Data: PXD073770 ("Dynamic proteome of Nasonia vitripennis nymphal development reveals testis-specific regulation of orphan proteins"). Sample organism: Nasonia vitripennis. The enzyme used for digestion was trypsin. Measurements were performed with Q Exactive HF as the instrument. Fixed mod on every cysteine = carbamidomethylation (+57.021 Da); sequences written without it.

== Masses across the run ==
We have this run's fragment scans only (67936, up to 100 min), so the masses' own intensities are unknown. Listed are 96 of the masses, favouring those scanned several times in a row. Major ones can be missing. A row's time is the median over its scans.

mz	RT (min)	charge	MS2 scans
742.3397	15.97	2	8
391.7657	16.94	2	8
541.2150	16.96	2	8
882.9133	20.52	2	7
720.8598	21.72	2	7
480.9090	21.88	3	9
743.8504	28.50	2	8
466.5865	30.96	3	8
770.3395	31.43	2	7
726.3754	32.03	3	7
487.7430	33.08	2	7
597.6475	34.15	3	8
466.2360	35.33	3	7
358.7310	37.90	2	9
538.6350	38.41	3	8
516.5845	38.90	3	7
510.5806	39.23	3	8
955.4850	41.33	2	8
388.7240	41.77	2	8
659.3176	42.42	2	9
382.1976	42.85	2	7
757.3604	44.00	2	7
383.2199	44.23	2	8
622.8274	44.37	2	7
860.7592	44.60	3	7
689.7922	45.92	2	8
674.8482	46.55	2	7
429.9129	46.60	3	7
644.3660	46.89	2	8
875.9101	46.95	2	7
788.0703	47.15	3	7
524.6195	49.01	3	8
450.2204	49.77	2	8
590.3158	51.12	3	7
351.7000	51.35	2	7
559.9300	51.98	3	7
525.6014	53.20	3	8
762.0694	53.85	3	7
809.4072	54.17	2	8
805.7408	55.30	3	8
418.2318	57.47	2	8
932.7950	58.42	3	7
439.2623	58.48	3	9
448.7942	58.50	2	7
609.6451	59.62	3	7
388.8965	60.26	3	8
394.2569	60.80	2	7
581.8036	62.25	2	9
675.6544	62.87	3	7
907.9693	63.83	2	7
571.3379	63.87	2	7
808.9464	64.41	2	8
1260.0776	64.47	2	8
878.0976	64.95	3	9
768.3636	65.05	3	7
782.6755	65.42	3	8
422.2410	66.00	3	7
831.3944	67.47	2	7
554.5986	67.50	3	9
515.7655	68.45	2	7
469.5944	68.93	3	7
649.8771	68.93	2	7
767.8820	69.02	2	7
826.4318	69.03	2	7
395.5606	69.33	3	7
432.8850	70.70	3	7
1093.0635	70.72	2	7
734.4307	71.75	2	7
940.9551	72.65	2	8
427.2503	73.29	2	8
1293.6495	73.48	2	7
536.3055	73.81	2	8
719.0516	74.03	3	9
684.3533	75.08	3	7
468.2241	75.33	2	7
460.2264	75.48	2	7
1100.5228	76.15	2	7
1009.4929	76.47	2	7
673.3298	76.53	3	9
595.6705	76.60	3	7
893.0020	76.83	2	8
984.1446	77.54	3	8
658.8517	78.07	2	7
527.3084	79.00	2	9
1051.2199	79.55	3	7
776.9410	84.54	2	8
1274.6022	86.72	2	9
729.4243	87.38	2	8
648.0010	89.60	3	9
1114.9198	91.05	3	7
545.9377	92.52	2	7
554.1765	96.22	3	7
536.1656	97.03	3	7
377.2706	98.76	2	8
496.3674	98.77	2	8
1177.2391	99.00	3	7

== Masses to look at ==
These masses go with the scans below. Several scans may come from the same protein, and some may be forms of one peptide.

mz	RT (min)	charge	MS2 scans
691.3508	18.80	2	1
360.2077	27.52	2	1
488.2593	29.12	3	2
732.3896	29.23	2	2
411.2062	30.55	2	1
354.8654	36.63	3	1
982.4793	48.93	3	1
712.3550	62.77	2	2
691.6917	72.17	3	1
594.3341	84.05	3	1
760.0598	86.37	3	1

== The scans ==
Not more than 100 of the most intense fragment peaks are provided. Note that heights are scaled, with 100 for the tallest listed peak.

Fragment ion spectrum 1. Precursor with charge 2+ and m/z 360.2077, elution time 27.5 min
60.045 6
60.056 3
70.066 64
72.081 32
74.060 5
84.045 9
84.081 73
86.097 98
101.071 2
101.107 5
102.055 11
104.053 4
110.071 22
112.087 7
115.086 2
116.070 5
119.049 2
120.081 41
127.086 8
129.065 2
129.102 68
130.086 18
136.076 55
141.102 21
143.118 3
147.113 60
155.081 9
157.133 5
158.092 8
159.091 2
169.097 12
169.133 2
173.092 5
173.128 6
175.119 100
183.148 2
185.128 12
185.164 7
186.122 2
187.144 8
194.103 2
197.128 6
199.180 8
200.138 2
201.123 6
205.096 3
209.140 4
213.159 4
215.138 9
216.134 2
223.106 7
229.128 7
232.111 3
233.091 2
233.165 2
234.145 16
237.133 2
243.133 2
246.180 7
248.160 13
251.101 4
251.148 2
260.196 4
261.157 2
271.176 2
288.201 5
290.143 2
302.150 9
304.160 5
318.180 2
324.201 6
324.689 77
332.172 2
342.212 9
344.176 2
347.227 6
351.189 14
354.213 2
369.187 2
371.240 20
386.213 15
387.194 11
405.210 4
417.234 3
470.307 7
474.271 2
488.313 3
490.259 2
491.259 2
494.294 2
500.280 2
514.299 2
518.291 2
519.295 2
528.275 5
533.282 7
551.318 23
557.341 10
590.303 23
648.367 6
Peak assignments: 147.113 y1; 234.145 y2; 347.227 y3; 494.294 y4; 551.318 y5; 648.367 y6; 324.689 y6^2+; 169.097 b2; 129.102 y1-H2O; 130.086 y1-NH3; 216.134 y2-H2O; 141.102 a2; 302.150 PGF internal; 318.180 GFI internal; 405.210 GFIS internal; 60.045 S immonium; 70.066 P immonium; 84.081 K-NH3 immonium; 86.097 L/I immonium; 101.107 K immonium; 120.081 F immonium
Sequence: APGFISK 0.99
From: Mitochondrial import inner membrane translocase subunit TIM44 (A0A7M7GL85)

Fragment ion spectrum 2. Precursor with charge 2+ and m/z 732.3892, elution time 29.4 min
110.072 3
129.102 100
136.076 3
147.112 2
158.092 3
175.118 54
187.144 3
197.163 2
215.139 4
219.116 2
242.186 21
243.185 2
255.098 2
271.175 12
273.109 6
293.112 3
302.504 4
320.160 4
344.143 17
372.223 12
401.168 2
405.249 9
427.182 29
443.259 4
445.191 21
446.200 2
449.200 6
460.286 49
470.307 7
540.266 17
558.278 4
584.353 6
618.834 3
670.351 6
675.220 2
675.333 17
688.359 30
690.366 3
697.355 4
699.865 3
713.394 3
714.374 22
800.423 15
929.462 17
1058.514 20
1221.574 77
Peak assignments: 175.118 y1; 470.307 y4; 584.353 y5; 713.394 y6; 800.423 y7; 929.462 y8; 1058.514 y9; 1221.574 y10; 675.333 y11^2+; 242.186 b2; 405.249 b3; 158.092 y1-NH3; 136.076 Y immonium
Sequence: IKYEESENPVVR selected as M+1 0.90
From: Mitochondrial import inner membrane translocase subunit TIM44 (A0A7M7GL85)

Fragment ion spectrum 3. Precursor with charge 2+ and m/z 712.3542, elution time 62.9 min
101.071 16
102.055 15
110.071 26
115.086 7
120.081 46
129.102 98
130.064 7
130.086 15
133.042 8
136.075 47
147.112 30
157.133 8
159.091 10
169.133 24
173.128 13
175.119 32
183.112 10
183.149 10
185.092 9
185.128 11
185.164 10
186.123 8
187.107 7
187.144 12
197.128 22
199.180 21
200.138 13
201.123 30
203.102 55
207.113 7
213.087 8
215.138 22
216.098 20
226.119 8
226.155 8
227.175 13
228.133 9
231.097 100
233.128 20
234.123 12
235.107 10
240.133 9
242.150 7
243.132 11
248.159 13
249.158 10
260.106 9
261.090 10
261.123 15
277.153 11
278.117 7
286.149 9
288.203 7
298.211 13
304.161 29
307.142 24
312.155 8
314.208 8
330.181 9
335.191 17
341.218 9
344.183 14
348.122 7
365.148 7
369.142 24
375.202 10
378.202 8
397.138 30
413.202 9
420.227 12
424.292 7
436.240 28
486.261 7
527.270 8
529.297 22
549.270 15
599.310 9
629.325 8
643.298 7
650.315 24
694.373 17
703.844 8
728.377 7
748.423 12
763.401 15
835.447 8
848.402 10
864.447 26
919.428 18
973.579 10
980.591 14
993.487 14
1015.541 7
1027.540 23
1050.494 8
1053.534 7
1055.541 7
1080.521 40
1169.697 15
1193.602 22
Peak assignments: 147.112 y1; 307.142 y2; 420.227 y3; 549.270 y4; 650.315 y5; 763.401 y6; 864.447 y7; 993.487 y8; 1080.521 y9; 1193.602 y10; 231.097 b2; 344.183 b3; 129.102 y1-H2O; 130.086 y1-NH3; 213.087 b2-H2O; 413.202 b4-H2O; 643.298 b6-H2O; 203.102 a2; 703.844 parent-NH3^2+; 102.055 E immonium; 133.042 C(cam) immonium
Sequence: TELSETLTEICK 0.99
From: Mitochondrial import inner membrane translocase subunit TIM44 (A0A7M7GL85)

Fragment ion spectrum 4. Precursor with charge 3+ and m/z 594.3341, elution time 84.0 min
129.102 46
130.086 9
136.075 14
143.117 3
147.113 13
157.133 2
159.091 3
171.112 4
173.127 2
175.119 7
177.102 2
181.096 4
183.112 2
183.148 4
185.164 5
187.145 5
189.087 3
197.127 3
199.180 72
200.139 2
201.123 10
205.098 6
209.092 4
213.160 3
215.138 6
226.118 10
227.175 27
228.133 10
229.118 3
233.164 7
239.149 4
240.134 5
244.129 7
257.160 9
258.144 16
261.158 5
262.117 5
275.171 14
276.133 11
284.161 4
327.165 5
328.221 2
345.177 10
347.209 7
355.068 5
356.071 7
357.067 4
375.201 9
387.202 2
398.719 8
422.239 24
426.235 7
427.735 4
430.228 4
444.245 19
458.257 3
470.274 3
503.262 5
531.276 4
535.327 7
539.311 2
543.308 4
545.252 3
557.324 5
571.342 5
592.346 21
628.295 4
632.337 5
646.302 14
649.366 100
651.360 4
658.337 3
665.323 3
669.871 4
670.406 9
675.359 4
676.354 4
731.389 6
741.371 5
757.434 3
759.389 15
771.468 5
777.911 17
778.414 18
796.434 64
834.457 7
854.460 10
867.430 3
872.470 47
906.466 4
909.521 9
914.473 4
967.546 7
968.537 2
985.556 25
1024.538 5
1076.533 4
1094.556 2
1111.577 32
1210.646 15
Peak assignments: 147.113 y1; 275.171 y2; 422.239 y3; 535.327 y4; 592.346 y5; 649.366 y6; 796.434 y7; 398.719 y7^2+; 909.521 y8; 1024.538 y9; 1111.577 y10; 1210.646 y11; 669.871 y12^2+; 777.911 y14^2+; 834.457 y15^2+; 227.175 b2; 328.221 b3; 571.342 b5; 670.406 b6; 757.434 b7; 872.470 b8; 985.556 b9; 129.102 y1-H2O; 130.086 y1-NH3; 257.160 y2-H2O; 258.144 y2-NH3; 632.337 y6-NH3; 1094.556 y10-NH3; 854.460 b8-H2O; 427.735 b8-H2O^2+; 967.546 b9-H2O; 968.537 b9-NH3; 199.180 a2; 143.117 GL-CO internal; 171.112 GL internal; 177.102 FG-CO internal; 187.145 LT-CO internal; 197.127 LT-H2O internal; 201.123 DI-CO internal; 205.098 FG internal; 215.138 LT internal; 228.133 GGL internal; 229.118 DI internal; 233.164 IF-CO internal; 244.129 DK internal; 261.158 IF internal; 262.117 FGG internal; 276.133 FQ internal; 327.165 TDK-H2O internal; 345.177 TDK internal; 375.201 IFGG internal; 430.228 DKVS internal; 444.245 TDKV internal; 458.257 LTDK internal; 778.414 y14^2+ iso1
Sequence: LLTDKVSDIFGGLFQK 0.99
From: Mitochondrial import inner membrane translocase subunit TIM44 (A0A7M7GL85)

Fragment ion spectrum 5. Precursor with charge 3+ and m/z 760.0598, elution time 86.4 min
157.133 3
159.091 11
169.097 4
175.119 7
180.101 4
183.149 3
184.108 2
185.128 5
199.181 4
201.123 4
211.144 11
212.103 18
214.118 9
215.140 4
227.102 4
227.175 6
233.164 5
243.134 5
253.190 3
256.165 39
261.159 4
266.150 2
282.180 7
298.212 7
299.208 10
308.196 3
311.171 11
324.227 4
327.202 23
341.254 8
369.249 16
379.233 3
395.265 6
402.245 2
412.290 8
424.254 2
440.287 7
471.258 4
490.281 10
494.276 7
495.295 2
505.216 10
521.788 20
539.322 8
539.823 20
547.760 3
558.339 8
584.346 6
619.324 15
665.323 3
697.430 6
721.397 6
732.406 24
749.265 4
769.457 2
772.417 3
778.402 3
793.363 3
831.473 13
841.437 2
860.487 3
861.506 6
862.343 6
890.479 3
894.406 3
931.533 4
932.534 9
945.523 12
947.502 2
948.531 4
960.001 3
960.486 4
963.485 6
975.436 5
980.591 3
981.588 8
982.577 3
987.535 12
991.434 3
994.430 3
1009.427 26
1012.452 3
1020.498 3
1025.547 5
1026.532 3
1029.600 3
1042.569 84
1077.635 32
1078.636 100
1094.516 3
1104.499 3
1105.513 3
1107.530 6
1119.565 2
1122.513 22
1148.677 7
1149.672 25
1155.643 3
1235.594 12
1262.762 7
Peak assignments: 175.119 y1; 490.281 y4; 619.324 y5; 732.406 y6; 831.473 y7; 945.523 y8; 1042.569 y9; 521.788 y9^2+; 1155.643 y10; 261.159 b2; 793.363 b6; 894.406 b7; 1009.427 b8; 505.216 b8^2+; 1122.513 b9; 1235.594 b10; 1025.547 y9-NH3; 1104.499 b9-H2O; 233.164 a2; 1094.516 a9; 311.171 PNV internal; 324.227 IIP internal; 327.202 NVL internal; 424.254 IPNV internal
Sequence: FLKDCETDIIPNVLEAMIR selected as M+1 0.99
From: Mitochondrial import inner membrane translocase subunit TIM44 (A0A7M7GL85)

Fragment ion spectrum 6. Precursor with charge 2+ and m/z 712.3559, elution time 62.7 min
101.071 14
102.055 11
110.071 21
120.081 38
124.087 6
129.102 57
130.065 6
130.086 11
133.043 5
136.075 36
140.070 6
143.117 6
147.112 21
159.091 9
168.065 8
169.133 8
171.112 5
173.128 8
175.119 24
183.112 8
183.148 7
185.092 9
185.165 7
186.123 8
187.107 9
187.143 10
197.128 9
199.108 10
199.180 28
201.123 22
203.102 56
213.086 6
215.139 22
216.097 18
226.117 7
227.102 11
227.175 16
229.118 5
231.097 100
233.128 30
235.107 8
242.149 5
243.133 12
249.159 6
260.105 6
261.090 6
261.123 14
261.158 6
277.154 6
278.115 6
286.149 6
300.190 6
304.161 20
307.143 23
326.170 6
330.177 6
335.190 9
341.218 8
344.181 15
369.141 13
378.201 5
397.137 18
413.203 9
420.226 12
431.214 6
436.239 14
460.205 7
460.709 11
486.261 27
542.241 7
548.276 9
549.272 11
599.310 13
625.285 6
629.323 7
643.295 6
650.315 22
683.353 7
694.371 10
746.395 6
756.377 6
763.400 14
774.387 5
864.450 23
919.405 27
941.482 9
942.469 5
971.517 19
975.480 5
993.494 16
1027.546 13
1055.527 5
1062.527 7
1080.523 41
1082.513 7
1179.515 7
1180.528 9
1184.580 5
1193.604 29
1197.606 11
The same precursor as scan 3 and at about the same time. The peaks in common include that scan's y3, y4, y5, y6, y7, y8, y9 and y10.
Peak assignments: 147.112 y1; 307.143 y2; 420.226 y3; 549.272 y4; 650.315 y5; 763.400 y6; 864.450 y7; 993.494 y8; 1080.523 y9; 1193.604 y10; 231.097 b2; 344.181 b3; 431.214 b4; 774.387 b7; 129.102 y1-H2O; 130.086 y1-NH3; 975.480 y8-H2O; 213.086 b2-H2O; 326.170 b3-H2O; 413.203 b4-H2O; 542.241 b5-H2O; 643.295 b6-H2O; 756.377 b7-H2O; 203.102 a2; 746.395 a7; 102.055 E immonium; 133.043 C(cam) immonium
Sequence: TELSETLTEICK 0.99
From: Mitochondrial import inner membrane translocase subunit TIM44 (A0A7M7GL85)

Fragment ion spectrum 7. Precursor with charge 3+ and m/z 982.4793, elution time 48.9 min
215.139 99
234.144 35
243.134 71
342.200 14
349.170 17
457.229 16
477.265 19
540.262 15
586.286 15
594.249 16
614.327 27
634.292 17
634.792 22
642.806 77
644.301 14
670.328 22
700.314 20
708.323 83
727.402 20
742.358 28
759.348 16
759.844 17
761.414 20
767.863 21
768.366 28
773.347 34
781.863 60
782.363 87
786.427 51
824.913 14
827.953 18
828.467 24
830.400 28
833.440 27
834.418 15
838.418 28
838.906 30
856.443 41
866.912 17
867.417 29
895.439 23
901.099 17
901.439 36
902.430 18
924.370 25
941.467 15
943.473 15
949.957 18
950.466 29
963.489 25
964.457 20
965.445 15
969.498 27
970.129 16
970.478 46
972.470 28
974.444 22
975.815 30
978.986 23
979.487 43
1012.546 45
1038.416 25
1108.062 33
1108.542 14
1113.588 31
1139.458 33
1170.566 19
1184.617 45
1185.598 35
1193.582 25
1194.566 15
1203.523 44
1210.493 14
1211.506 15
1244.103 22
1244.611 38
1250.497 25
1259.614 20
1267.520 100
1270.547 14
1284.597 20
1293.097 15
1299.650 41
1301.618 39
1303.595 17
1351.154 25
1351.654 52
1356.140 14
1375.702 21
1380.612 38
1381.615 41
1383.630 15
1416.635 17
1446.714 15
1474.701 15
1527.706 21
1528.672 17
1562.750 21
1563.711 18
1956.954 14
Peak assignments: 234.144 y2; 349.170 y3; 477.265 y4; 614.327 y5; 727.402 y6; 856.443 y7; 1012.546 y9; 1113.588 y10; 1184.617 y11; 1299.650 y12; 1446.714 y13; 1956.954 y18; 978.986 y18^2+; 1193.582 y22^2+; 1244.103 y23^2+; 1301.618 y24^2+; 1351.154 y25^2+; 901.099 y25^3+; 243.134 b2; 342.200 b3; 457.229 b4; 970.478 y18-NH3^2+; 1293.097 y24-NH3^2+; 540.262 b5-H2O; 215.139 a2; 975.815 parent-H2O^3+; 901.439 y25^3+ iso1; 979.487 y18^2+ iso1; 1244.611 y23^2+ iso1; 1351.654 y25^2+ iso1
Sequence: EIVDTGDEKPVEANFDATGVELHKDSK selected as M+2 0.99
From: Mitochondrial import inner membrane translocase subunit TIM44 (A0A7M7GL85)

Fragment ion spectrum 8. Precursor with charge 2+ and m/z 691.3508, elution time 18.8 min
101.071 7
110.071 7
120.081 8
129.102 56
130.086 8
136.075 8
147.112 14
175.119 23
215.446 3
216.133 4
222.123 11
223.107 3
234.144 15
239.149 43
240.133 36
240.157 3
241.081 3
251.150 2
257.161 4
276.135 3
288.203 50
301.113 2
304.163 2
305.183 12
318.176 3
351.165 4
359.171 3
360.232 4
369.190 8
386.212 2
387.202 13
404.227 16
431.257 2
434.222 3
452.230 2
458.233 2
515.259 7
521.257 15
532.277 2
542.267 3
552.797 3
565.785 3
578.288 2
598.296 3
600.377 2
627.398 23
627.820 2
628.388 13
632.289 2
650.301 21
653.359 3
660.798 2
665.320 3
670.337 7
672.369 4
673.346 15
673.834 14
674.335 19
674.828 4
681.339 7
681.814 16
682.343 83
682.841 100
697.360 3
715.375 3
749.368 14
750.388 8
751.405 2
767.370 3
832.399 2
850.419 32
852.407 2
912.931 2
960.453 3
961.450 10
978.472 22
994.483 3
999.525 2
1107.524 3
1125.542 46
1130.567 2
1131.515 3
Peak assignments: 147.112 y1; 234.144 y2; 305.183 y3; 434.222 y4; 521.257 y5; 650.301 y6; 749.368 y7; 850.419 y8; 978.472 y9; 1125.542 y10; 257.161 b2; 404.227 b3; 129.102 y1-H2O; 130.086 y1-NH3; 216.133 y2-H2O; 632.289 y6-H2O; 832.399 y8-H2O; 960.453 y9-H2O; 961.450 y9-NH3; 1107.524 y10-H2O; 239.149 b2-H2O; 240.133 b2-NH3; 387.202 b3-NH3; 515.259 b4-NH3; 715.375 b6-NH3; 101.071 a1; 682.343 parent-H2O^2+; 682.841 parent-NH3^2+; 276.135 FQ internal; 120.081 F immonium
Sequence: QKFQTVESEASK 0.99
From: Mitochondrial import inner membrane translocase subunit TIM44 (A0A7M7GL85)

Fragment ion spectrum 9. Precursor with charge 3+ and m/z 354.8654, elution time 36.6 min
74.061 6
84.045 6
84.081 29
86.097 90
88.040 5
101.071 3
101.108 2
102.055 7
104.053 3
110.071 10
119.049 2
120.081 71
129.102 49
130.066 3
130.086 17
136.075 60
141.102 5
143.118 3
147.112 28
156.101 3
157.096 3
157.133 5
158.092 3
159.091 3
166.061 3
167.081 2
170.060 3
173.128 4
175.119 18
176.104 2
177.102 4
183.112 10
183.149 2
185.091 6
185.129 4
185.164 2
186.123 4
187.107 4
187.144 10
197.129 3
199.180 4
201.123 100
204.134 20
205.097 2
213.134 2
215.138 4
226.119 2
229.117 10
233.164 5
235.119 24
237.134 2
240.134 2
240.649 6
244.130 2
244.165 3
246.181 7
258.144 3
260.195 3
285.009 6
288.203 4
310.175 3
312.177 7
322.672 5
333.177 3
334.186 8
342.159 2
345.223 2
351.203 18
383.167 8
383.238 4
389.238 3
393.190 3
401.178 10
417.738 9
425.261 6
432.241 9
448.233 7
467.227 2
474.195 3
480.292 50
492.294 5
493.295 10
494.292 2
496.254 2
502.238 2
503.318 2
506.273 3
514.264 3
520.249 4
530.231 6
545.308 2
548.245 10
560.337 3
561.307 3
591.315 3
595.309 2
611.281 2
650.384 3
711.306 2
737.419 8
Peak assignments: 147.112 y1; 74.061 y1^2+; 260.195 y2; 503.318 y4; 650.384 y5; 737.419 y6; 417.738 y7^2+; 229.117 b2; 129.102 y1-H2O; 130.086 y1-NH3; 393.190 b7-H2O^2+; 201.123 a2; 84.081 K-NH3 immonium; 86.097 L/I immonium; 88.040 D immonium; 101.108 K immonium; 120.081 F immonium
Sequence: LDPSFDKIK 0.99
From: Mitochondrial import inner membrane translocase subunit TIM44 (A0A7M7GL85)
Another precursor seems to contribute: ERDFYFGK [z=3] - 204.134 y2; 351.203 y3; 401.178 b3; 514.264 y4; 548.245 b4; 711.306 b5

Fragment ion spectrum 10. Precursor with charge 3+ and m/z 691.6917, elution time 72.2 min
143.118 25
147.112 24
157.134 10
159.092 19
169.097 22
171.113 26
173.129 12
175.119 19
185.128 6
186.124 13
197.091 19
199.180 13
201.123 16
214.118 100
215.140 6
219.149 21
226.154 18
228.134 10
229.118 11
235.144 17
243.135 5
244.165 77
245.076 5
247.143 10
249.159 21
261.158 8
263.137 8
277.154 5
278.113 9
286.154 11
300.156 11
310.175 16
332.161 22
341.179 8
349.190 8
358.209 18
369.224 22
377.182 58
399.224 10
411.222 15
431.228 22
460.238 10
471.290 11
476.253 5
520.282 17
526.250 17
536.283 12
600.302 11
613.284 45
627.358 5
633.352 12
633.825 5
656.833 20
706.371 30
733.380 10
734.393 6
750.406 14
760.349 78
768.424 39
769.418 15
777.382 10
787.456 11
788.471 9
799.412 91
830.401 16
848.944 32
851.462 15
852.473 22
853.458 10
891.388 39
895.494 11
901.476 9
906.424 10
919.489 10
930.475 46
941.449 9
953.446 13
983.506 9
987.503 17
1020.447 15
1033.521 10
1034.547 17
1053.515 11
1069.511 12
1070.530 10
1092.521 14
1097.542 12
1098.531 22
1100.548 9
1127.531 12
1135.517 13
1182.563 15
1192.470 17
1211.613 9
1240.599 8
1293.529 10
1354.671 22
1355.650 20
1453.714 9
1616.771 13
Peak assignments: 147.112 y1; 244.165 y2; 358.209 y3; 471.290 y4; 768.424 y7; 520.282 y9^2+; 600.302 y10^2+; 656.833 y11^2+; 706.371 y12^2+; 799.412 y13^2+; 848.944 y14^2+; 930.475 y15^2+; 987.503 y16^2+; 214.118 b2; 377.182 b3; 476.253 b4; 226.154 y2-H2O; 341.179 y3-NH3; 750.406 y7-H2O; 1182.563 y10-NH3; 197.091 b2-NH3; 186.124 a2; 349.190 a3; 159.092 W immonium
Sequence: VNYVWVLCRDPAELNPK 0.99
From: Mitochondrial import inner membrane translocase subunit TIM44 (A0A7M7GL85)
Another precursor seems to contribute: IYKDIFTGDEMFSDTYK [z=3] - 277.154 b2; 310.175 y2; 411.222 y3; 526.250 y4; 613.284 y5; 760.349 y6; 891.388 y7; 1293.529 y11

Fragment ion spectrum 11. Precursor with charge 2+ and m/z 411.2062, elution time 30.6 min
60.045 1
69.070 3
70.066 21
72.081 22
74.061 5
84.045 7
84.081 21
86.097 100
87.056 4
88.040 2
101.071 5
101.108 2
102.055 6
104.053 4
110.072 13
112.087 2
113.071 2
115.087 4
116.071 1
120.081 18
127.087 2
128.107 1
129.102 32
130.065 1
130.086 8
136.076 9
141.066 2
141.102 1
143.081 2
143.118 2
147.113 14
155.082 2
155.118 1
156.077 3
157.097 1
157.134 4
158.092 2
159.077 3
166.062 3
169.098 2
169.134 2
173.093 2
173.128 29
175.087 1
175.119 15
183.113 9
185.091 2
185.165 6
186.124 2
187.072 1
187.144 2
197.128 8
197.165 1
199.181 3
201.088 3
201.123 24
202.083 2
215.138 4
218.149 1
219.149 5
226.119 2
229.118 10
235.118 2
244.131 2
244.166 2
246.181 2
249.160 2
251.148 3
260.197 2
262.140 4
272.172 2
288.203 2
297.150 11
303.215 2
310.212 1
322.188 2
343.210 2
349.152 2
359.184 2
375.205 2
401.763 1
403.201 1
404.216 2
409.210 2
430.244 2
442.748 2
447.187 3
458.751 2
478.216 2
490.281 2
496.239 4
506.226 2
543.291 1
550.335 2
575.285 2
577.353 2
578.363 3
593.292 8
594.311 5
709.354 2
Compared with scan 9, the neutral mass is about 241.18 Da lighter. Recurring here: that scan's b2 and y1. Moved by the same mass, divided by the ion's charge: scan 9's y4 to 262.140 (y2 here), y5 to 409.210 (y3 here), y6 to 496.239 (y4 here), y7^2+ to 297.150 (y5^2+ here).
Peak assignments: 147.113 y1; 262.140 y2; 409.210 y3; 496.239 y4; 593.292 y5; 297.150 y5^2+; 229.118 b2; 129.102 y1-H2O; 130.086 y1-NH3; 244.131 y2-H2O; 575.285 y5-H2O; 201.123 a2; 157.097 PS-CO internal; 185.091 PS internal; 447.187 DPSF internal; 60.045 S immonium; 70.066 P immonium; 84.081 K-NH3 immonium; 86.097 L/I immonium; 88.040 D immonium; 101.108 K immonium; 120.081 F immonium
Sequence: LDPSFDK 0.95
From: Mitochondrial import inner membrane translocase subunit TIM44 (A0A7M7GL85)

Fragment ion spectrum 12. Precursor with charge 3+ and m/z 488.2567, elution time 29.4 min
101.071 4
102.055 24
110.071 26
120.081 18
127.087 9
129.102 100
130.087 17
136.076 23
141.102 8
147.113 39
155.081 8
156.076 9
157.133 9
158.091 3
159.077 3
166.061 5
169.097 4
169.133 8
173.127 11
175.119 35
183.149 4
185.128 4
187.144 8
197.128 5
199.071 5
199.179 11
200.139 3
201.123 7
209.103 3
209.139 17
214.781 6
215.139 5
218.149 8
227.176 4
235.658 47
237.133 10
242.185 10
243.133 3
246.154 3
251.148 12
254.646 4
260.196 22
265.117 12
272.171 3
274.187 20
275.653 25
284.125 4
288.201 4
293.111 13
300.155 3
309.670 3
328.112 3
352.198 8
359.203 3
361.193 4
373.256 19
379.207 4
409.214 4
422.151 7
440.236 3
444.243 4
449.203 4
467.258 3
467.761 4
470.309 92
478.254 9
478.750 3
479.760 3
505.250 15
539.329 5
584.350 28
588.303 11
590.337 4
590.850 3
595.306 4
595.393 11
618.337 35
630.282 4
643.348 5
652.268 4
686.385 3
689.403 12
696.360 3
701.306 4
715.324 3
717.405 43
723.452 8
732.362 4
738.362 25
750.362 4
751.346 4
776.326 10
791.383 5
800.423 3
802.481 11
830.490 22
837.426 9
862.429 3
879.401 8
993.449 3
Peak assignments: 175.119 y1; 274.187 y2; 373.256 y3; 470.309 y4; 235.658 y4^2+; 584.350 y5; 800.423 y7; 242.185 b2; 750.362 b6; 879.401 b7; 993.449 b8; 158.091 y1-NH3; 696.360 y6-NH3; 732.362 b6-H2O; 422.151 YEE internal; 102.055 E immonium; 136.076 Y immonium
Sequence: IKYEESENPVVR 0.99
From: Mitochondrial import inner membrane translocase subunit TIM44 (A0A7M7GL85)

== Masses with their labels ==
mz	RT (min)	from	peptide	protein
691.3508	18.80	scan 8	QKFQTVESEASK	Mitochondrial import inner membrane translocase subunit TIM44 (A0A7M7GL85)
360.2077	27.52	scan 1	APGFISK	Mitochondrial import inner membrane translocase subunit TIM44 (A0A7M7GL85)
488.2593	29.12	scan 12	IKYEESENPVVR	Mitochondrial import inner membrane translocase subunit TIM44 (A0A7M7GL85)
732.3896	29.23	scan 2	IKYEESENPVVR selected as M+1	Mitochondrial import inner membrane translocase subunit TIM44 (A0A7M7GL85)
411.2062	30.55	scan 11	LDPSFDK	Mitochondrial import inner membrane translocase subunit TIM44 (A0A7M7GL85)
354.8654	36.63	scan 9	LDPSFDKIK	Mitochondrial import inner membrane translocase subunit TIM44 (A0A7M7GL85)
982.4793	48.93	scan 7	EIVDTGDEKPVEANFDATGVELHKDSK selected as M+2	Mitochondrial import inner membrane translocase subunit TIM44 (A0A7M7GL85)
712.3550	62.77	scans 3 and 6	TELSETLTEICK	Mitochondrial import inner membrane translocase subunit TIM44 (A0A7M7GL85)
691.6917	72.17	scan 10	VNYVWVLCRDPAELNPK	Mitochondrial import inner membrane translocase subunit TIM44 (A0A7M7GL85)
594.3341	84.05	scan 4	LLTDKVSDIFGGLFQK	Mitochondrial import inner membrane translocase subunit TIM44 (A0A7M7GL85)
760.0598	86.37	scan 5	FLKDCETDIIPNVLEAMIR selected as M+1	Mitochondrial import inner membrane translocase subunit TIM44 (A0A7M7GL85)

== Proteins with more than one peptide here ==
- Scans 1, 2, 3, 4, 5, 6, 7, 8, 9, 10, 11 and 12: 10 peptides of Mitochondrial import inner membrane translocase subunit TIM44 (A0A7M7GL85). These scans cover residues 81-87, 127-138, 236-262, 285-296, 300-355 and 441-457 of its 474 residues.